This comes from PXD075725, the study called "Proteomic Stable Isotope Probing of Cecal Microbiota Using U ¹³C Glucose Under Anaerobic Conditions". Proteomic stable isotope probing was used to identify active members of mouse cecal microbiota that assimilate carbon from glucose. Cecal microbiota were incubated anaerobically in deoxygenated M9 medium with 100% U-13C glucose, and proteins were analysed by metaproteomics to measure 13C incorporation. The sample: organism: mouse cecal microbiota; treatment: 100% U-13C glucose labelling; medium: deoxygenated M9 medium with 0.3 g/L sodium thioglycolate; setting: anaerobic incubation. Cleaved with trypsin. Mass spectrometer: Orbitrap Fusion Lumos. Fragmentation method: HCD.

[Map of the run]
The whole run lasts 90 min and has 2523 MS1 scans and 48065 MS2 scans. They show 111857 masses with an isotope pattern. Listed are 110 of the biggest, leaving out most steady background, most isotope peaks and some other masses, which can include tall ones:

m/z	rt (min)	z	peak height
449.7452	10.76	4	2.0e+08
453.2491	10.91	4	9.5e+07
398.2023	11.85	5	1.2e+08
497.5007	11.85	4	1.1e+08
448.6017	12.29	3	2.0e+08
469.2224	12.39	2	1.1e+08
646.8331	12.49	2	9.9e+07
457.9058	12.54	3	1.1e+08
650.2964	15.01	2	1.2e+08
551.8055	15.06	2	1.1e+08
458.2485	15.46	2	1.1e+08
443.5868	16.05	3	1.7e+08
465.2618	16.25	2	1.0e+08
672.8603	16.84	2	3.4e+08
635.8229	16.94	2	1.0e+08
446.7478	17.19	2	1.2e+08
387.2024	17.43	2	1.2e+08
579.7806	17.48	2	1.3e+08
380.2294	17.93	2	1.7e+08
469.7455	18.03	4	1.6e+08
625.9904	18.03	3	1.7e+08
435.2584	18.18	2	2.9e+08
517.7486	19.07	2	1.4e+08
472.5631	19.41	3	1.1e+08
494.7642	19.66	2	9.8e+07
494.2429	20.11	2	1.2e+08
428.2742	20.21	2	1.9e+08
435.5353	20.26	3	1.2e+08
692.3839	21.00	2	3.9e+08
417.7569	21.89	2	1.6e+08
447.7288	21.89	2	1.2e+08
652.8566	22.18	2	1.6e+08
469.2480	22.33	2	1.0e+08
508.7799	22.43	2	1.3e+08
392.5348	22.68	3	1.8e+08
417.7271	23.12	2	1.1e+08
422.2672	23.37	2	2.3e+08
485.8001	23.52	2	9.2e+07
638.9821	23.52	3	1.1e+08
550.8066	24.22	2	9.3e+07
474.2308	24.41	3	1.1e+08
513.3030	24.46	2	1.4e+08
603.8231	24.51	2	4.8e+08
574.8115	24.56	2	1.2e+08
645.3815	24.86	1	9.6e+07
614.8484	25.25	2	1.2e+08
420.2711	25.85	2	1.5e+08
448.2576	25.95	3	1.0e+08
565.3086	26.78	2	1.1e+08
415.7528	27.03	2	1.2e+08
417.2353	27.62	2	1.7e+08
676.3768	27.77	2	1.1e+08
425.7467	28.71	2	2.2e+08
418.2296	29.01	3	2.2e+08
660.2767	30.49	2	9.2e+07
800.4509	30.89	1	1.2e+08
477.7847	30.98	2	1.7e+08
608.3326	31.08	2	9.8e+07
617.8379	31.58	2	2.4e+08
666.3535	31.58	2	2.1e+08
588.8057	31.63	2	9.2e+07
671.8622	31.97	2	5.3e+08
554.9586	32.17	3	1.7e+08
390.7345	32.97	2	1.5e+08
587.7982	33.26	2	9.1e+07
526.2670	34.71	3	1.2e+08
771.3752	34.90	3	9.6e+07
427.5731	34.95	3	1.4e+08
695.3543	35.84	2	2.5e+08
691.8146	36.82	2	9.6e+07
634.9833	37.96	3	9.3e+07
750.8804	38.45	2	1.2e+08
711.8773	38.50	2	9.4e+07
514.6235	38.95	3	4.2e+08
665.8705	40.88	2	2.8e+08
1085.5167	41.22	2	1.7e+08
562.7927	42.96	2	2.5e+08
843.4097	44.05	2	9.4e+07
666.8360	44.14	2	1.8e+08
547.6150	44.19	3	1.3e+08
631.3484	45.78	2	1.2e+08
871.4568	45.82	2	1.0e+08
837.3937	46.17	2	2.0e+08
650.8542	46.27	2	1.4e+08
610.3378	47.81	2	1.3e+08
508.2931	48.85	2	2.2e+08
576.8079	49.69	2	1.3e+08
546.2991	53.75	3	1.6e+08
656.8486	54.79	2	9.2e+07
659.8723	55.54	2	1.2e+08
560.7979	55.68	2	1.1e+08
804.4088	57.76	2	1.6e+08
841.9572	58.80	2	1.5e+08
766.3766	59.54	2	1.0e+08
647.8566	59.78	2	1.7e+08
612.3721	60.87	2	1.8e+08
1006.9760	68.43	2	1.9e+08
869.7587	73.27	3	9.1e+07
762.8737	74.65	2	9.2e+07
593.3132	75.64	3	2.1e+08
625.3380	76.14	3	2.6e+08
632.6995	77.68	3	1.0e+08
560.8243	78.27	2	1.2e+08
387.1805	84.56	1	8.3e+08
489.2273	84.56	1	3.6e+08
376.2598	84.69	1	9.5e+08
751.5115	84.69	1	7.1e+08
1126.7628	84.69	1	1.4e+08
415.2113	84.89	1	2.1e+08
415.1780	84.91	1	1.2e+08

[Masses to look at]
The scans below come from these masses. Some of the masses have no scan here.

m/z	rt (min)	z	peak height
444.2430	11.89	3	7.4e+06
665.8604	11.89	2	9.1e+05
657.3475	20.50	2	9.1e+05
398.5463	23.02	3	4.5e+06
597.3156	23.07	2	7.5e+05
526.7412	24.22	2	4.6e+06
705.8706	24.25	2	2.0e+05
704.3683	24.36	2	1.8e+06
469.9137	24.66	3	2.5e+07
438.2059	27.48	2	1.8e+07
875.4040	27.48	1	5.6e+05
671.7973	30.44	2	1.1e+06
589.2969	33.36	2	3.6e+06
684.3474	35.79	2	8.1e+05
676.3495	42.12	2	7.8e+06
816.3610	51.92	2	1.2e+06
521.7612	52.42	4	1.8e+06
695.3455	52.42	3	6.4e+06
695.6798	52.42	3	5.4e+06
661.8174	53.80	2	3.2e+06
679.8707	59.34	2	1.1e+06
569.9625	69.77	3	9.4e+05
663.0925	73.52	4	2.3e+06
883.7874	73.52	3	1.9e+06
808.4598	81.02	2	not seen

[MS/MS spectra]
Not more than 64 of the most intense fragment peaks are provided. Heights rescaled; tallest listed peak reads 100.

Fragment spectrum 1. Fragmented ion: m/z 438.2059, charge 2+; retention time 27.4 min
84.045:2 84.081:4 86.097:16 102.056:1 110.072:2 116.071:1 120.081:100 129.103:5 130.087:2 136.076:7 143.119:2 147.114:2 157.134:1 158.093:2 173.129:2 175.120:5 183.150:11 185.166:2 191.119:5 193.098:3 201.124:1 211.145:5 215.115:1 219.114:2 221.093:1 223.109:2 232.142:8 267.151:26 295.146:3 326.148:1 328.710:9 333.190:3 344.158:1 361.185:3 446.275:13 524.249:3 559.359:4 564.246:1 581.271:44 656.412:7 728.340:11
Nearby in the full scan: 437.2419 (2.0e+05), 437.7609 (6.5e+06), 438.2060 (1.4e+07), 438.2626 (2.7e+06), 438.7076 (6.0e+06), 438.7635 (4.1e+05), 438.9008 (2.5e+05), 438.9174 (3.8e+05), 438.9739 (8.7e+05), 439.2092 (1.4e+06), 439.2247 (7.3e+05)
Putative peptide: FFGYEGR 99%
Labelled peaks:
ion	m/z
imm. F	120.081
y5	581.271
a2	267.151
y6	728.340
y2	232.142
imm. Y	136.076
y1	175.120
y4	524.249
int GY-CO	193.098
b2	295.146
y3	361.185
imm. E-H2O	84.045
y1-NH3	158.093
y5-NH3	564.246
imm. E	102.056
int GY	221.093
y2-NH3	215.115
y3-NH3	344.158

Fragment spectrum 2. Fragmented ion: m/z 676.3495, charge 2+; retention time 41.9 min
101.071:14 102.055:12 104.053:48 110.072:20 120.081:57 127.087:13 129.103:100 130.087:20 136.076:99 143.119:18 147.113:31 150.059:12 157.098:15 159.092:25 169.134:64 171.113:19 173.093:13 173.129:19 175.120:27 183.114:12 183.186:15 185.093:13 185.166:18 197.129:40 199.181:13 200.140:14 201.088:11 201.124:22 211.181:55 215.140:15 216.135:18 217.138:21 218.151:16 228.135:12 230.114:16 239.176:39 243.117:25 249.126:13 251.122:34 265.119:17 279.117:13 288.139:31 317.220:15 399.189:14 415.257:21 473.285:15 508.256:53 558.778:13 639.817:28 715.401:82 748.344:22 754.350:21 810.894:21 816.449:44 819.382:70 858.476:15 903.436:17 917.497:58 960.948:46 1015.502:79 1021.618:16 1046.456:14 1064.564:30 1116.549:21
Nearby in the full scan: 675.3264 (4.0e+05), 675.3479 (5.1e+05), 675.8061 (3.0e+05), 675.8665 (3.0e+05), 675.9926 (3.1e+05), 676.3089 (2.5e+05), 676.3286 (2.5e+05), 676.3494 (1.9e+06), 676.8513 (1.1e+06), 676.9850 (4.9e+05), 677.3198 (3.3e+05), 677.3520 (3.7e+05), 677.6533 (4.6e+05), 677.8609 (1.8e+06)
Putative peptide: GVMFTTPSDVVAK 99%
Labelled peaks:
ion	m/z
a2	129.103
y7	715.401
y9	917.497
imm. F	120.081
imm. M	104.053
y8	816.449
b3	288.139
y1	147.113
y10	1064.564
y2-NH3	201.124
b11-H2O	1116.549
y1-NH3	130.087
y2	218.151
y3	317.220
b2	157.098
int PSDV	399.189
y2-H2O	200.140

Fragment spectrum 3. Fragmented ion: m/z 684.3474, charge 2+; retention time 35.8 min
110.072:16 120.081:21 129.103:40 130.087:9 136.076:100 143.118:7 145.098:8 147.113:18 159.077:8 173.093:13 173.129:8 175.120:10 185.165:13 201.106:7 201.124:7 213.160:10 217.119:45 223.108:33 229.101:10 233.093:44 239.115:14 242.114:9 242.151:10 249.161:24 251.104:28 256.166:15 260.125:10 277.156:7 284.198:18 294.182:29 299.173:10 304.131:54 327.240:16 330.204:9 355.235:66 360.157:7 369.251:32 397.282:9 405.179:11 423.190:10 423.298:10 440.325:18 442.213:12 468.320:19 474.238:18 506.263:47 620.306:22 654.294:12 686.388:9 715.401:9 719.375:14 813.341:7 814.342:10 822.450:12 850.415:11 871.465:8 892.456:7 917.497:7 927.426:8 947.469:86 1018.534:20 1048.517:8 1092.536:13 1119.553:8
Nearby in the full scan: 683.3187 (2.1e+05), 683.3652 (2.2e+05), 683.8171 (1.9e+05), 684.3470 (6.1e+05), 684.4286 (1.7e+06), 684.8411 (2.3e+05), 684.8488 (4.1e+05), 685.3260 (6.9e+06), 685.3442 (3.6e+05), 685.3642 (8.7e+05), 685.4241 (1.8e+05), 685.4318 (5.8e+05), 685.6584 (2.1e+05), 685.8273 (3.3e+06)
Against scan 2, the neutral mass is about 16.00 Da heavier. The peaks in common include that scan's y1, y7 and y9. Shifted by that mass: that scan's b3 to 304.131.
Putative peptide: GVM[Oxidation]FTTPSDVVAK 90%
Labelled peaks:
ion	m/z
b3	304.131
a2	129.103
imm. F	120.081
y1	147.113
y7	715.401
y1-NH3	130.087
y2-NH3	201.124
y9	917.497
Probable second peptide in the scan: YSATPMVNPDFK/2 at m/z 685.33, with b2 251.104, y2 294.182, b4 423.190, y4 506.263, y5 620.306, y6 719.375, y7 850.415, y8 947.469, y9 1048.517, y10 1119.553

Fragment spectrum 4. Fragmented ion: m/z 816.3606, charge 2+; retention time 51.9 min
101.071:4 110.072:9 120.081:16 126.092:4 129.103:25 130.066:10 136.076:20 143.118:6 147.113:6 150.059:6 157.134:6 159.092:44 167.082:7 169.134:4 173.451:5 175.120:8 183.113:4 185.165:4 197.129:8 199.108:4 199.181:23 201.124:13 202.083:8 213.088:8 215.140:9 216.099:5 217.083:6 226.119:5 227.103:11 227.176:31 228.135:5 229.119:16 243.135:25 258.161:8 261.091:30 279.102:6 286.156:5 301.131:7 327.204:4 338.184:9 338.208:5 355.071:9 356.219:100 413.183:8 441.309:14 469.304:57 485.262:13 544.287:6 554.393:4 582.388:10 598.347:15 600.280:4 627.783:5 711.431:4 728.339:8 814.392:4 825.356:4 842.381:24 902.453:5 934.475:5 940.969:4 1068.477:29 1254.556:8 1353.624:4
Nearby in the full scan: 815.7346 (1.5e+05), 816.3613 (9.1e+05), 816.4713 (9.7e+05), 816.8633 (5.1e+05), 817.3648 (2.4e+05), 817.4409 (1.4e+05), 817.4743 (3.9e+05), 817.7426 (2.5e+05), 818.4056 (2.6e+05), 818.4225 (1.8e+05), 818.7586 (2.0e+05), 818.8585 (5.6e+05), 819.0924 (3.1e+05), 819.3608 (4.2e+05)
Putative peptide: YHGLEQNPEWVEM 99%
Labelled peaks:
ion	m/z
imm. W	159.092
y2-H2O	261.091
b9	1068.477
b7	842.381
imm. Y	136.076
imm. H	110.072
b7-NH3^2	413.183
b10	1254.556
b6	728.339
b2	301.131
y1	150.059
y2	279.102
b10^2	627.783
b5	600.280
b7-NH3	825.356
b11	1353.624
imm. Q	101.071
a7	814.392

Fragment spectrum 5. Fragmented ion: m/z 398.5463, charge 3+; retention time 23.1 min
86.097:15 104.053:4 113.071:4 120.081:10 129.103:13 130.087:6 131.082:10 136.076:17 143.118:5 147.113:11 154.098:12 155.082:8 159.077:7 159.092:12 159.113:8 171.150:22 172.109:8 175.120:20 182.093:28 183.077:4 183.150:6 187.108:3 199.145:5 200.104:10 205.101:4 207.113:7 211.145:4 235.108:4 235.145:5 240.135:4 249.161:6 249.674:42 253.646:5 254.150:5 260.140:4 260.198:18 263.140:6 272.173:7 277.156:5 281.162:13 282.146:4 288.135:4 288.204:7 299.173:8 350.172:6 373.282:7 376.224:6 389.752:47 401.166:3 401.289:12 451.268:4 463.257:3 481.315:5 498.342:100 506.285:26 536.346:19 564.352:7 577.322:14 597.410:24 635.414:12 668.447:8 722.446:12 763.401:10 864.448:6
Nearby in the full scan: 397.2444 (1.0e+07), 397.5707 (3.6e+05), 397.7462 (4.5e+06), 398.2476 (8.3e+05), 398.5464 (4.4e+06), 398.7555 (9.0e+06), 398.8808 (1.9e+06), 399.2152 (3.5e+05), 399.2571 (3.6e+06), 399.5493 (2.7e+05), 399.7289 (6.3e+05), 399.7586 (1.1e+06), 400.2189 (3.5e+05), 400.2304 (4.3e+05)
Putative peptide: VVMTWAPHPR 99%
Labelled peaks:
ion	m/z
y4	506.285
a2	171.150
y1	175.120
y5	577.322
imm. W	159.092
y6	763.401
y2	272.173
y7	864.448
y4^2	253.646
b2	199.145
imm. M	104.053

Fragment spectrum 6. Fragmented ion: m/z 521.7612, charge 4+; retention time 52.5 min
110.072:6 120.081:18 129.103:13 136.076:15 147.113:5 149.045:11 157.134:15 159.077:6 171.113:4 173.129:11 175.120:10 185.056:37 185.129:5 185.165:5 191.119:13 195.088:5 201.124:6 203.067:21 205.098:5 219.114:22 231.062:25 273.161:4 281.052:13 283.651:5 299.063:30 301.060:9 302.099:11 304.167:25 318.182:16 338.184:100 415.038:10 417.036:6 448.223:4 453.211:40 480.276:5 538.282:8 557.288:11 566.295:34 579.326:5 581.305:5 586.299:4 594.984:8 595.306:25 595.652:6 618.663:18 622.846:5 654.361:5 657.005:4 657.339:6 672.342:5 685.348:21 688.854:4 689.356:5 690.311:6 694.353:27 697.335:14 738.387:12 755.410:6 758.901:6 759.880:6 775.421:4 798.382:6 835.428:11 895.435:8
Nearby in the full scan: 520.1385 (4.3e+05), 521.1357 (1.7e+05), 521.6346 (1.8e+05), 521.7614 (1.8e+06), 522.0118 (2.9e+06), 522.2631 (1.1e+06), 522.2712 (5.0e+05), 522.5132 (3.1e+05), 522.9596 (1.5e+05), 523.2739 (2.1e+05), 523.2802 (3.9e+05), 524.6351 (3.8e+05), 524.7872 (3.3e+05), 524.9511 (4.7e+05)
Putative peptide: DDALGHVDRPIPTMLDYR 99%
Labelled peaks:
ion	m/z
y2	338.184
y3	453.211
y4	566.295
b13^2	694.353
b2	231.062
b11^2	595.306
b13-H2O^2	685.348
a2	203.067
y16^3	618.663
imm. Y	136.076
int AL-CO	157.134
y5	697.335
y12^2	738.387
y14^2	835.428
b3	302.099
y14^3	557.288
y1	175.120
y13^3	538.282
y7	895.435
y15^3	594.984
b14^2	759.880
imm. H	110.072
y6	798.382
y17^3 13C	657.339
int AL	185.129
y4^2	283.651
int GH	195.088
y11^2 13C	689.356
y11^2	688.854
int LG	171.113
b11-H2O^2	586.299
y7^2	448.223
y17^3	657.005

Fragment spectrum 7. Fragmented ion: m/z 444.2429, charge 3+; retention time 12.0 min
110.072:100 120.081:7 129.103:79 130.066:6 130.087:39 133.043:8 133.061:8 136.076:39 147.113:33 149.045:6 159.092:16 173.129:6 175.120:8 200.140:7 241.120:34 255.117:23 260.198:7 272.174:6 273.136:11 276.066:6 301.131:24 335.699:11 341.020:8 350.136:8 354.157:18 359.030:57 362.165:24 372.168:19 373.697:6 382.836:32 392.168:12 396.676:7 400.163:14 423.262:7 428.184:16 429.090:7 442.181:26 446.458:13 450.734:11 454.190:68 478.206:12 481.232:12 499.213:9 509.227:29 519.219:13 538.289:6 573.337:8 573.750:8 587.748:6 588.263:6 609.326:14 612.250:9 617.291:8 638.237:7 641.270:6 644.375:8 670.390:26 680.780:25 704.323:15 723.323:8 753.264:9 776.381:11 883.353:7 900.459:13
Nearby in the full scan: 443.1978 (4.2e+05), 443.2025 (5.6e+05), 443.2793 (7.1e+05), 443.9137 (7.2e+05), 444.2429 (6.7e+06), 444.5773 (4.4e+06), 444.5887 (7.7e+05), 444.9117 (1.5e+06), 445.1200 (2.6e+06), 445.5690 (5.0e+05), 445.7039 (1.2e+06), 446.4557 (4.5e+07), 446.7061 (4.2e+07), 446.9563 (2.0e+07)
Putative peptide: QTTMAKPAEVVR 90%
Labelled peaks:
ion	m/z
y6	670.390
y6^2	335.699
y1	175.120
y5	573.337

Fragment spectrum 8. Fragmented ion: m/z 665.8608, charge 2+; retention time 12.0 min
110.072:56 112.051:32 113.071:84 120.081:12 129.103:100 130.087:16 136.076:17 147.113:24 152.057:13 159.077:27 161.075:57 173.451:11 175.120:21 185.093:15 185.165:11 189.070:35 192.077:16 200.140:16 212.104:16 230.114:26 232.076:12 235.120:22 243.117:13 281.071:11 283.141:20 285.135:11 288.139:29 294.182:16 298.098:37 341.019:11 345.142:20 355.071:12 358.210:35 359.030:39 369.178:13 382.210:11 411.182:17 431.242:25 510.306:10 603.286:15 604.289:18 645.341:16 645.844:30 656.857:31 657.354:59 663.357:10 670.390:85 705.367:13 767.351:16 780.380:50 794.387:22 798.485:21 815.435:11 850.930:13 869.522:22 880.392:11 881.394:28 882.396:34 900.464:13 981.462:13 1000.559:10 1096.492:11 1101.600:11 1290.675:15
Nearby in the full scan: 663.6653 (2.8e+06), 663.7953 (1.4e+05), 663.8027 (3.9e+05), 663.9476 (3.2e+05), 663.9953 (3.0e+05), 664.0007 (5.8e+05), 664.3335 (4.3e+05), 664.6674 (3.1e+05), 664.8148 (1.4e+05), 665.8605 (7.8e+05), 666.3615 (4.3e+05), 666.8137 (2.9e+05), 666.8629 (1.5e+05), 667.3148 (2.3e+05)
Putative peptide: QTTMAKPAEVVR 99%
Labelled peaks:
ion	m/z
y6	670.390
p-NH3^2	657.354
p-H2O^2	656.857
b2	230.114
y8	869.522
y7	798.485
y1	175.120
b2-H2O	212.104
y10	1101.600
y9	1000.559

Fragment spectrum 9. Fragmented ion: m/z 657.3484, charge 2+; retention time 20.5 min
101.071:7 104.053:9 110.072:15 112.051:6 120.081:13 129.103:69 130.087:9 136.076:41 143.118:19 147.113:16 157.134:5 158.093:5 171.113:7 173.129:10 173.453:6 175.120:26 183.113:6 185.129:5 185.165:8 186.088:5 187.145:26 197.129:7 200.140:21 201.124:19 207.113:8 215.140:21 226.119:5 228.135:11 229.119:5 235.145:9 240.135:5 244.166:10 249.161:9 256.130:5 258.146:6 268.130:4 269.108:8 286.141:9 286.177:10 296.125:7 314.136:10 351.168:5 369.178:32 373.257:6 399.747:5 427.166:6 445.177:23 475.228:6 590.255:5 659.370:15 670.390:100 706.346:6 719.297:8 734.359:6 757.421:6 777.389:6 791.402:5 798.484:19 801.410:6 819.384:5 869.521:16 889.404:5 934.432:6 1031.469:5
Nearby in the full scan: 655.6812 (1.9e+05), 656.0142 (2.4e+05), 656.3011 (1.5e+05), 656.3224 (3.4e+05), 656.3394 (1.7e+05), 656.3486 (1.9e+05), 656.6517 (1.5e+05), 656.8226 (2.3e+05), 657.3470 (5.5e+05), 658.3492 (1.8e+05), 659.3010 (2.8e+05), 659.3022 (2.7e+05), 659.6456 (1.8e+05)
Relative to scan 8, this peptide measures about 17.02 Da lighter. The peaks in common include scan 8's y1, y6, y7 and y8.
Putative peptide: [Gln->pyro-Glu]-QTTMAKPAEVVR 99%
Labelled peaks:
ion	m/z
y6	670.390
y1	175.120
b4	445.177
y7	798.484
y8	869.521
b3	314.136
a3	286.141
imm. M	104.053
imm. Q	101.071
b3-H2O	296.125
y3	373.257
b4-H2O	427.166
y1-NH3	158.093
y7^2	399.747

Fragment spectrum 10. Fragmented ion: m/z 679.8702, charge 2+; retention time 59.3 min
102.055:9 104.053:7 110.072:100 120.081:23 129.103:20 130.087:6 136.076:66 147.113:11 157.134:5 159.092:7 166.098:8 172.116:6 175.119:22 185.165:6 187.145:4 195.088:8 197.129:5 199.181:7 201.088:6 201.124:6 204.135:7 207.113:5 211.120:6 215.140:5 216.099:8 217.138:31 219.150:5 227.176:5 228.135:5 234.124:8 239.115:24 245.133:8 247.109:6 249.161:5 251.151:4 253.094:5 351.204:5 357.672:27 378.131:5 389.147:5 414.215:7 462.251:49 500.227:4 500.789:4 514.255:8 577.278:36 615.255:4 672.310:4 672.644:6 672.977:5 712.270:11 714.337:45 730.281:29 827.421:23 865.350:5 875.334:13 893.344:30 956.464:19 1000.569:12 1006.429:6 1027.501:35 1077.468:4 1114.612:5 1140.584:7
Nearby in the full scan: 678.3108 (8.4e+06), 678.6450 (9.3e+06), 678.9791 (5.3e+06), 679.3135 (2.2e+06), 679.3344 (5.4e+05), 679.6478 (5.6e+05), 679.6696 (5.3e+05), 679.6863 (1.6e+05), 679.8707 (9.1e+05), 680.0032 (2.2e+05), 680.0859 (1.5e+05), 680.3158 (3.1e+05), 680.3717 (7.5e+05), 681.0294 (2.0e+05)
Putative peptide: MINPSEISQVLK 90%
Labelled peaks:
ion	m/z
a2	217.138
y1-H2O	129.103
y9	1000.569
y1	147.113
imm. E	102.055
b2	245.133
imm. M	104.053
y1-NH3	130.087
y10	1114.612
y9^2	500.789
b6	672.310
Probable second peptide in the scan: HTNFDDYIAELHDGVMR/3 at m/z 678.31, with y1 175.119, b2 239.115, y4 462.251, b4 500.227, y5 577.278, b5 615.255, y6 714.337, b6 730.281, y7 827.421, b7 893.344, y8 956.464, b8 1006.429, y9 1027.501, b9 1077.468, y10 1140.584

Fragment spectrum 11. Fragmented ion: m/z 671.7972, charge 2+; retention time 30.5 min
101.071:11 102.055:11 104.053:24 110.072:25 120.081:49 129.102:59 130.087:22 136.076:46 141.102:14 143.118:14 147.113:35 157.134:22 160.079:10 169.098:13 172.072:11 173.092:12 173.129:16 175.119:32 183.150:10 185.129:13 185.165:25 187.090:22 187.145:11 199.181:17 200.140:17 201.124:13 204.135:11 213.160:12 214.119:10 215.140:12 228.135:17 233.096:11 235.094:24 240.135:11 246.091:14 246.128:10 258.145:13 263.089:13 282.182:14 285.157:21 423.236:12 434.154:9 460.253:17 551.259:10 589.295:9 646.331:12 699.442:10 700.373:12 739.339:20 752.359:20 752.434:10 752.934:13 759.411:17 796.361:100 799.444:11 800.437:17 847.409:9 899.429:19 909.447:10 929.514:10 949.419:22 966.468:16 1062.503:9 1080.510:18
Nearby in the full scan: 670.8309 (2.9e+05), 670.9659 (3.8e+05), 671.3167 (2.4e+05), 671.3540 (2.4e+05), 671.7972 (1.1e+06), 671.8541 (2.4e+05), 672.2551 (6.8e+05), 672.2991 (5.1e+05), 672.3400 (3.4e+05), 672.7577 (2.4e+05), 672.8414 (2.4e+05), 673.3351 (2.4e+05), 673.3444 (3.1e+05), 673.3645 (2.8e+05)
Putative peptide: MMNGIGGSGDFTR 99%
Labelled peaks:
ion	m/z
y8	796.361
imm. F	120.081
y1	175.119
a2	235.094
imm. M	104.053
int NGI	285.157
y7	739.339
y11	1080.510
int GIG	228.135
y10	966.468
b2	263.089
y3	423.236
y9	909.447
y11-H2O	1062.503
b4	434.154

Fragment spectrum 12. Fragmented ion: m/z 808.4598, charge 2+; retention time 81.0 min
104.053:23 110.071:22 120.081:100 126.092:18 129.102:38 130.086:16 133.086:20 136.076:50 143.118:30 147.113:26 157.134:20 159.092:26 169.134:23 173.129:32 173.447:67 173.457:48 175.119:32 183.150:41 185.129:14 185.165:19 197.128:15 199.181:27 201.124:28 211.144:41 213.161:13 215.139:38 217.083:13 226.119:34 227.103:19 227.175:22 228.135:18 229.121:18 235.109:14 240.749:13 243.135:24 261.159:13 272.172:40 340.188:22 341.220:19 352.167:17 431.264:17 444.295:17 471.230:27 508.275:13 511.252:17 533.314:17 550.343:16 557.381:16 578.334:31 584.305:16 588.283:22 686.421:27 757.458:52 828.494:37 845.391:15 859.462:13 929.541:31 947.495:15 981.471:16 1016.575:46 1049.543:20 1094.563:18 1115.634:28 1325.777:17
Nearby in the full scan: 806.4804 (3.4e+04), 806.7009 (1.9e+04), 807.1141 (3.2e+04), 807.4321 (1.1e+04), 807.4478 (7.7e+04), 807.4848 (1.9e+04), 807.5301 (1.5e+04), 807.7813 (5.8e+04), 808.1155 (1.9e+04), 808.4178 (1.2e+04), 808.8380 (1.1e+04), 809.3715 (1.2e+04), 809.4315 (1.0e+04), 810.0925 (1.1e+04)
Putative peptide: not identified

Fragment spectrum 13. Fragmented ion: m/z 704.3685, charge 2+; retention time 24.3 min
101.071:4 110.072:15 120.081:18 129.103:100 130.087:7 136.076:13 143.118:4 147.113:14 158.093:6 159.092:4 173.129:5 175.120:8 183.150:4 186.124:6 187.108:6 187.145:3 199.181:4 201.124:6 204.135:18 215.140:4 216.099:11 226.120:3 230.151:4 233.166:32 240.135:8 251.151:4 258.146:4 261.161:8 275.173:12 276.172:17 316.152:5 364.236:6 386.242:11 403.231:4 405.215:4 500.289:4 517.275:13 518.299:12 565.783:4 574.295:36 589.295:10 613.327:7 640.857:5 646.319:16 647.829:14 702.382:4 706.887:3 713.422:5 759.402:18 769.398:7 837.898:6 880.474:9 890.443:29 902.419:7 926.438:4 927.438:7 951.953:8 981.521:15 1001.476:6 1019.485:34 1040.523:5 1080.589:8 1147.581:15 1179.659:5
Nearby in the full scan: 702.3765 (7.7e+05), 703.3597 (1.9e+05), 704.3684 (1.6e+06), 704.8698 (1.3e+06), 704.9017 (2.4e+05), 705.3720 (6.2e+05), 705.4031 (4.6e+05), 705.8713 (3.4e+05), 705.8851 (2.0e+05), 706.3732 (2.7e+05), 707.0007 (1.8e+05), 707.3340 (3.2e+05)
Putative peptide: IFKEMLENQAGK 99%
Labelled peaks:
ion	m/z
y1-H2O	129.103
y10^2	574.295
y9	1019.485
a2	233.166
y8	890.443
imm. F	120.081
y2	204.135
y7	759.402
int FK	276.172
y6	646.319
y10	1147.581
y11^2	647.829
y1	147.113
y5	517.275
b4	518.299
y3	275.173
b2	261.161
y1-NH3	130.087
y2-NH3	187.108
y2-H2O	186.124
y9-H2O	1001.476
y3-NH3	258.146
int FKE	405.215
y10-NH3^2	565.783
y4	403.231
imm. Q	101.071
b4-H2O	500.289

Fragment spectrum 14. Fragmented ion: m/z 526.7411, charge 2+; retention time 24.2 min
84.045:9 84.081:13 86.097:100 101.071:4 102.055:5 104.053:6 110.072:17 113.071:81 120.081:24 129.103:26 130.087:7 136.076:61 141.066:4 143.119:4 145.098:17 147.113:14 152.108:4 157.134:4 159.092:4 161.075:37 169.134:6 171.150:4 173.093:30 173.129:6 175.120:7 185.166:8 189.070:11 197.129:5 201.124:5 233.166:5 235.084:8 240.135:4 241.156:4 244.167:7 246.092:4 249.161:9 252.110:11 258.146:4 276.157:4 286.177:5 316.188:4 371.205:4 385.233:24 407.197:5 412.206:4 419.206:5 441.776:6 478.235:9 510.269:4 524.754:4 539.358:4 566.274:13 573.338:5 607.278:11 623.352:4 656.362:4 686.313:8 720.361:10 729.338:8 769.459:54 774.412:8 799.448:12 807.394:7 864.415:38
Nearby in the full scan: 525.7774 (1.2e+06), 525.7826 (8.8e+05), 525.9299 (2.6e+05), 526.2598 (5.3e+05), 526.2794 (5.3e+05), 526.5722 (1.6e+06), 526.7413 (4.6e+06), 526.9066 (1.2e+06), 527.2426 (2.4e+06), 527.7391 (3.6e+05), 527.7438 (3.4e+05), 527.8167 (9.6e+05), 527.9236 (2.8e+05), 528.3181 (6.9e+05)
Putative peptide: GMGSLEAMEK 99%
Labelled peaks:
ion	m/z
imm. L/I	86.097
y8	864.415
a2	161.075
y1-H2O	129.103
y1	147.113
imm. K-NH3	84.081
b2	189.070
y5	607.278
y6	720.361
imm. E-H2O	84.045
y4	478.235
y1-NH3	130.087
y7	807.394
imm. M	104.053
y3	407.197
imm. E	102.055
y2	276.157
y2-H2O	258.146
b3	246.092

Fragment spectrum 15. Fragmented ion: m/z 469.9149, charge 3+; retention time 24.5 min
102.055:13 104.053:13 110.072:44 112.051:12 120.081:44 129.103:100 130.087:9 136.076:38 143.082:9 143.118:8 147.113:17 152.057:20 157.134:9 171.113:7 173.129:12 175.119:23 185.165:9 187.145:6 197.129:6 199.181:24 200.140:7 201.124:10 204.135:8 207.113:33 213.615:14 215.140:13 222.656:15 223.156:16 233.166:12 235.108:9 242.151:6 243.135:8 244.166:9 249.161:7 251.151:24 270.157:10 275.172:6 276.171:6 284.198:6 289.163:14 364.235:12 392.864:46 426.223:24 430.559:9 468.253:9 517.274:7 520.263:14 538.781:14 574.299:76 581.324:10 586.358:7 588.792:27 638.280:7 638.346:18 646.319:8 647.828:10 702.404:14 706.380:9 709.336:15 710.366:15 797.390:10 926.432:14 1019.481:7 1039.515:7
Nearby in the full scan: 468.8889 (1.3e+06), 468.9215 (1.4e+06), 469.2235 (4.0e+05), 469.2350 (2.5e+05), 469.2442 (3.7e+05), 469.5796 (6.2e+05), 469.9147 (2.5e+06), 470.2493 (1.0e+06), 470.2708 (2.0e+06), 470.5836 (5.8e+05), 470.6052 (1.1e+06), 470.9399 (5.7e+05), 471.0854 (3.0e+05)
The same neutral mass as scan 13, at another charge and at about the same time. The peaks in common include that scan's y1, y2, y3, y5, y6, y9, y10^2 and y11^2.
Putative peptide: IFKEMLENQAGK 99%
Labelled peaks:
ion	m/z
y1-H2O	129.103
y10^2	574.299
imm. F	120.081
y1	147.113
imm. M	104.053
imm. E	102.055
a2	233.166
y11^2	647.828
y1-NH3	130.087
y6	646.319
y2	204.135
y5	517.274
y9	1019.481
y3	275.172

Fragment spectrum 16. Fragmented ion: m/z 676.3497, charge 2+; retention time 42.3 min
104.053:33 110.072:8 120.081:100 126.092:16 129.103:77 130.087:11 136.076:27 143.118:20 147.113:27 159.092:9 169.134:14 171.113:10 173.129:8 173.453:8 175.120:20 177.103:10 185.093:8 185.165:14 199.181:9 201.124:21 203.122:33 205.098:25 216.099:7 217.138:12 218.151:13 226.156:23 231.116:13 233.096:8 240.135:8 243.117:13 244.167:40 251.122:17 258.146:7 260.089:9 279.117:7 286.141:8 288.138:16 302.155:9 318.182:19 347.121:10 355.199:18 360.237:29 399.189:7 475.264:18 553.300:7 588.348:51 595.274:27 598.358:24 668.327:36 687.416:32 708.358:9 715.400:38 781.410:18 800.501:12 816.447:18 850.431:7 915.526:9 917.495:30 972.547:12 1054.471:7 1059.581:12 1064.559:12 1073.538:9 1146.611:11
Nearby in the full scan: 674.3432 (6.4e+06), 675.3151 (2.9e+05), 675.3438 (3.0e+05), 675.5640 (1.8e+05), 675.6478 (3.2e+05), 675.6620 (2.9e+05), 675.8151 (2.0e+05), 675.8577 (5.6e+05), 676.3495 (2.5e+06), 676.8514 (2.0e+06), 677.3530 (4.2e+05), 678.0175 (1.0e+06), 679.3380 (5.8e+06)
The same precursor as scan 2 and at about the same time. The peaks in common include that scan's b3, y1, y2, y7, y8, y9 and y10.
Putative peptide: GVMFTTPSDVVAK 99%
Labelled peaks:
ion	m/z
imm. F	120.081
a2	129.103
y7	715.400
imm. M	104.053
y9	917.495
y1	147.113
y2-NH3	201.124
y8	816.447
b3	288.138
y2	218.151
y10	1064.559
y1-NH3	130.087
int TPS	286.141
int PSDV	399.189

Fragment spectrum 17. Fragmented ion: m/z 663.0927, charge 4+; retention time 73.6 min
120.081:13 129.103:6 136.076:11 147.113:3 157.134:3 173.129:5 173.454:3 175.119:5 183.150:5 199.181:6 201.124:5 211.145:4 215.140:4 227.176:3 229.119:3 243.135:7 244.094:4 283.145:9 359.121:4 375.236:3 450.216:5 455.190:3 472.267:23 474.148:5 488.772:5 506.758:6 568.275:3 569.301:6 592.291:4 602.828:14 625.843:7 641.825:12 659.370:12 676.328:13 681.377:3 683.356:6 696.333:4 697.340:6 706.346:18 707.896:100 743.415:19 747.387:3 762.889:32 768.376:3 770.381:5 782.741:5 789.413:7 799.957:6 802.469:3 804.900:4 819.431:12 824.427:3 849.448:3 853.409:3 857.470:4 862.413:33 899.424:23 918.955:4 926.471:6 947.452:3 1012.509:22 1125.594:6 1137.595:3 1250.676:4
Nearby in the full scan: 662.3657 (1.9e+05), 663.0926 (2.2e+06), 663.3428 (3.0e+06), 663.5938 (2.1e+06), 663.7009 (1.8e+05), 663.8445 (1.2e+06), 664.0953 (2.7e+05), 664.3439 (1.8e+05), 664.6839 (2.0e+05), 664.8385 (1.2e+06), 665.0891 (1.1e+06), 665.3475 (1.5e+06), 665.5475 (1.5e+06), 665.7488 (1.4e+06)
Putative peptide: VVRDNGEELILEVEQHIGEDTVR 99%
Labelled peaks:
ion	m/z
y13^2	762.889
b8	899.424
b9	1012.509
y12^2	706.346
y6	676.328
y14^2	819.431
y11^2	641.825
y7	789.413
y12-H2O^2	697.340
y8	926.471
b10	1125.594
b9^2	506.758
y1	175.119
b8^2	450.216
b7	770.381
y10^2	592.291
y3	375.236

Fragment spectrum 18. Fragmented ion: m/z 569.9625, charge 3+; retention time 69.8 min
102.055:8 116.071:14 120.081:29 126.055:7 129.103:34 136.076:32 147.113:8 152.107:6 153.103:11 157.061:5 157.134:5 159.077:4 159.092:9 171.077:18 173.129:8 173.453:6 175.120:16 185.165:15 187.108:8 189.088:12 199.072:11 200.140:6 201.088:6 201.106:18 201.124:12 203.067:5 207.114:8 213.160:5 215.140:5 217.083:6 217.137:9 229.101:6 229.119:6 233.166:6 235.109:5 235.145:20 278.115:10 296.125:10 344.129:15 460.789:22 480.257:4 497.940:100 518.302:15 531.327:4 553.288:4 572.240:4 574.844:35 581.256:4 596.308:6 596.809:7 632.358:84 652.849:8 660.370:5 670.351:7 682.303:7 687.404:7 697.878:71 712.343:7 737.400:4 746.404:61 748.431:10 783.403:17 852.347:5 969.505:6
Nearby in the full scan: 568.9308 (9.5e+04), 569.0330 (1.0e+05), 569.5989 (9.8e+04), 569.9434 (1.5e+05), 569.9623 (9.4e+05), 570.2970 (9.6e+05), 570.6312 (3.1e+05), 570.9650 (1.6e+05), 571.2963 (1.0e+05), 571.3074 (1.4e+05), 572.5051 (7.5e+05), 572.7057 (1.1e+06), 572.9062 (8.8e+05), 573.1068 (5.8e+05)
Putative peptide: ESPMDLDYISLLRR 99%
Labelled peaks:
ion	m/z
y12^3	497.940
y10^2	632.358
y11^2	697.878
y12^2	746.404
y9^2	574.844
imm. Y	136.076
y7^2	460.789
int PM-CO	201.106
y1	175.120
y8^2	518.302
int PMD	344.129
a2	189.088
int IS	201.124
b2-H2O	199.072
b3-H2O	296.125
a1	102.055
int IS-CO	173.129
int PM	229.101
b2	217.083
int DL	229.119
y12-H2O^2	737.400
int PMDLD	572.240

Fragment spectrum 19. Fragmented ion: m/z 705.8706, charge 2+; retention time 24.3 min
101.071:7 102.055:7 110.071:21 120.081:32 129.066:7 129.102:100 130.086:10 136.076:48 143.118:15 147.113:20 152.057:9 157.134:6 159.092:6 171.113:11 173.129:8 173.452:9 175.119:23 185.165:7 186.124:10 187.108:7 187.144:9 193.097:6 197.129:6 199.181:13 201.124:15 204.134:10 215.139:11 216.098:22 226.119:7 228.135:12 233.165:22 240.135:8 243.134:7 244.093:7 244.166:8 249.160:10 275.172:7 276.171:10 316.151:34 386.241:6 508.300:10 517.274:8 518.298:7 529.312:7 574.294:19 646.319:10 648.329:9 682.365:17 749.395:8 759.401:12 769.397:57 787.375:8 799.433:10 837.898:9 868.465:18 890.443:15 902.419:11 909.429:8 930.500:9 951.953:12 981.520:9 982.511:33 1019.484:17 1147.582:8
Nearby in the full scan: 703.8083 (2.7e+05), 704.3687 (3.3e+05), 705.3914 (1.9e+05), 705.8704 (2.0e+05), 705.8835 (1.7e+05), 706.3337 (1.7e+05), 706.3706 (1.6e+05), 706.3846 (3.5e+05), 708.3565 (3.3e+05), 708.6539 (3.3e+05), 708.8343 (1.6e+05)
Putative peptide: IFKEMLENQAGK as its M+3 isotope 99%
Labelled peaks:
ion	m/z
y1-H2O	129.102
imm. F	120.081
a2	233.165
y1	147.113
y10^2	574.294
y9	1019.484
y8	890.443
y7	759.401
y1-NH3	130.086
y6	646.319
y2-H2O	186.124
y2	204.134
y10	1147.582
y5	517.274
y3	275.172
y2-NH3	187.108
b4	518.298
imm. E	102.055
imm. Q	101.071

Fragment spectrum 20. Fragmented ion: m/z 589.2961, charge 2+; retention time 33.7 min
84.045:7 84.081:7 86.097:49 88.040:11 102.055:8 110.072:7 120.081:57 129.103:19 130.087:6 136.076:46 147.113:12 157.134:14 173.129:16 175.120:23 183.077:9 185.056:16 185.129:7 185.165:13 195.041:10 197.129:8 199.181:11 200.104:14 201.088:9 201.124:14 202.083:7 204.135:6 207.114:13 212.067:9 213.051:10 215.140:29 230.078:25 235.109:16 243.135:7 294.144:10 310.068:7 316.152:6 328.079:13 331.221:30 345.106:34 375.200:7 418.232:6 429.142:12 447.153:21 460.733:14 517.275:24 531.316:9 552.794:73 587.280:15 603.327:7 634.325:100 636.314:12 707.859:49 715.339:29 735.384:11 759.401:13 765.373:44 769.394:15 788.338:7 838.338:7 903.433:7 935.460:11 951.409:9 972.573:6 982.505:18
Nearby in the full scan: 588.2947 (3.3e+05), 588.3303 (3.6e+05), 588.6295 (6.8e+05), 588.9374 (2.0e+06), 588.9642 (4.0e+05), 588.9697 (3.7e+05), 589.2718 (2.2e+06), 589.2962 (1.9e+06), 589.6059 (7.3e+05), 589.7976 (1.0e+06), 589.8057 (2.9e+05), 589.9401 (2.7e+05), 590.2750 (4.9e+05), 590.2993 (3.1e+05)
Putative peptide: EIAEVQDFAR 40% / something else 60%
Labelled peaks:
ion	m/z
imm. F	120.081
imm. L/I	86.097
a2	215.140
y1	175.120
y5	636.314
y8	935.460
y6	735.384
imm. D	88.040
a1	102.055
imm. E-H2O	84.045
b2	243.135
Probable second peptide in the scan: EYHPFNYVGAPDAER/3 at m/z 588.94, with y3 375.200, y5 587.280, y7 715.339, b6 788.338, b7 951.409

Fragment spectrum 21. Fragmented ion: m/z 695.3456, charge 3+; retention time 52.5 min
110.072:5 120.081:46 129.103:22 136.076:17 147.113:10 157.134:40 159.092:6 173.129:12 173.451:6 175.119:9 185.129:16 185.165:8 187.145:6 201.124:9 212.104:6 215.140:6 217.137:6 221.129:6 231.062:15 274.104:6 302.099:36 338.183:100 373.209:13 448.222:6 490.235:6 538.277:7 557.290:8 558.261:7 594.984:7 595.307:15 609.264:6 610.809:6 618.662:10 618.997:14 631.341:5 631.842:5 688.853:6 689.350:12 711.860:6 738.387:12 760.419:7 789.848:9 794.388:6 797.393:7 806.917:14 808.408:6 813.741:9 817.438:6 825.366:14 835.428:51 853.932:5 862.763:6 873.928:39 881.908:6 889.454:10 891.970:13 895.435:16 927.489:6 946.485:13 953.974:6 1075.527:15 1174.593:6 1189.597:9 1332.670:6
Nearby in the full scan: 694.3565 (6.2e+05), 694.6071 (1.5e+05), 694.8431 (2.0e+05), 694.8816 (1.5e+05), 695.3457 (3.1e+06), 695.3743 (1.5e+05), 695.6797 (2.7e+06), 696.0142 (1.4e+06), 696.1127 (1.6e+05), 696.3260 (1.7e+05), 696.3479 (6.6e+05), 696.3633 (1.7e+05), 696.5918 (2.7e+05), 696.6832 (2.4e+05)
The same neutral mass as scan 6, at another charge and at about the same time. Shared peaks include scan 6's y2, y7, y7^2, y11^2, y12^2, y14^2, y15^3 and y16^3.
Putative peptide: DDALGHVDRPIPTMLDYR 99%
Labelled peaks:
ion	m/z
y2	338.183
y14^2	835.428
int AL-CO	157.134
b16^2	873.928
b3	302.099
imm. Y	136.076
int AL	185.129
y7	895.435
b2	231.062
b11^2	595.307
y13^2	806.917
y16^3 13C	618.997
y15^2	891.970
y12^2	738.387
p-H2O^3	689.350
y16^3	618.662
b11	1189.597
y1	175.119
y15^3	594.984
int PTMLD	558.261
y7^2	448.222
b9^2	490.235
y16^2	927.489
y11^2	688.853
b6	609.264
a3	274.104
y10^2 13C	631.842
y10^2	631.341
imm. H	110.072

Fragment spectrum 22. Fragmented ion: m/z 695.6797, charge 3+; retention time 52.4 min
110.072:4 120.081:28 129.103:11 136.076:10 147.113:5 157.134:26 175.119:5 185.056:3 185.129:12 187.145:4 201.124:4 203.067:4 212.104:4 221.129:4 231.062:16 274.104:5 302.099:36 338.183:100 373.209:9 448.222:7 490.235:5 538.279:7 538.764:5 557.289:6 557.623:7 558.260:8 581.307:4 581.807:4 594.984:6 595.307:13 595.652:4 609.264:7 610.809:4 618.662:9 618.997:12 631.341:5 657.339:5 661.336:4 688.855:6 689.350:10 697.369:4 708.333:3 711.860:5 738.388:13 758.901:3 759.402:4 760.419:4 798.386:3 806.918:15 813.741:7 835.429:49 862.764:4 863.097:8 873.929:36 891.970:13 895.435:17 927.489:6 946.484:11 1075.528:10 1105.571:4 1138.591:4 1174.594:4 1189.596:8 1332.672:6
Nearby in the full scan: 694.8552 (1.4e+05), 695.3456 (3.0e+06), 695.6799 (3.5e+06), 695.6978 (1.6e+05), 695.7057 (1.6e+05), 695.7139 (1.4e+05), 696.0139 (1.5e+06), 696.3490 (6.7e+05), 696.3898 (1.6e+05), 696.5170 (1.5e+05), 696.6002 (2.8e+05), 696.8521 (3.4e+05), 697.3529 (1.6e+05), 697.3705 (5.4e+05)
Putative peptide: DDALGHVDRPIPTMLDYR as its M+1 isotope 99%
Labelled peaks:
ion	m/z
y2	338.183
y14^2	835.429
b16^2	873.929
b3	302.099
int AL-CO	157.134
y7	895.435
b2	231.062
y13^2	806.918
b11^2	595.307
y12^2	738.388
y15^2	891.970
int AL	185.129
y16^3 13C	618.997
imm. Y	136.076
p-H2O^3	689.350
y16^3	618.662
int PTMLD	558.260
b11	1189.596
y7^2	448.222
b6	609.264
y11^2	688.855
y16^2	927.489
y15^3	594.984
y1	175.119
b9^2	490.235
y10^2	631.341
a3	274.104
b10^2	538.764
y9	1105.571
a2	203.067
imm. H	110.072
b7	708.333
y6	798.386

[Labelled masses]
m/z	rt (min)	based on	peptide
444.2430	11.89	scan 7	QTTMAKPAEVVR
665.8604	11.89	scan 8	QTTMAKPAEVVR
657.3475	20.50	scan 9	[Gln->pyro-Glu]-QTTMAKPAEVVR
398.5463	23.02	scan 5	VVMTWAPHPR
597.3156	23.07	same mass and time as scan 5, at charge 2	VVMTWAPHPR
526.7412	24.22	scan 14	GMGSLEAMEK
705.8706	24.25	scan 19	IFKEMLENQAGK as its M+3 isotope
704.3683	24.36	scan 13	IFKEMLENQAGK
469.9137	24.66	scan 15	IFKEMLENQAGK
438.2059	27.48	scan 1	FFGYEGR
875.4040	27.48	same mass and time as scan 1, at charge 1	FFGYEGR
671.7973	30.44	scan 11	MMNGIGGSGDFTR
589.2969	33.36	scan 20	EIAEVQDFAR (only a guess)
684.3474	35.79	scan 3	GVM[Oxidation]FTTPSDVVAK
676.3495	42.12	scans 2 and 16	GVMFTTPSDVVAK
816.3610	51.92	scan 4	YHGLEQNPEWVEM
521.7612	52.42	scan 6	DDALGHVDRPIPTMLDYR
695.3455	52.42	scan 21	DDALGHVDRPIPTMLDYR
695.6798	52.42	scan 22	DDALGHVDRPIPTMLDYR as its M+1 isotope
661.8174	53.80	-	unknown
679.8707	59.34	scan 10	MINPSEISQVLK
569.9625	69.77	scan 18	ESPMDLDYISLLRR
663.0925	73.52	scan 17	VVRDNGEELILEVEQHIGEDTVR
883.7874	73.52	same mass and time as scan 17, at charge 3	VVRDNGEELILEVEQHIGEDTVR
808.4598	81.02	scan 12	unknown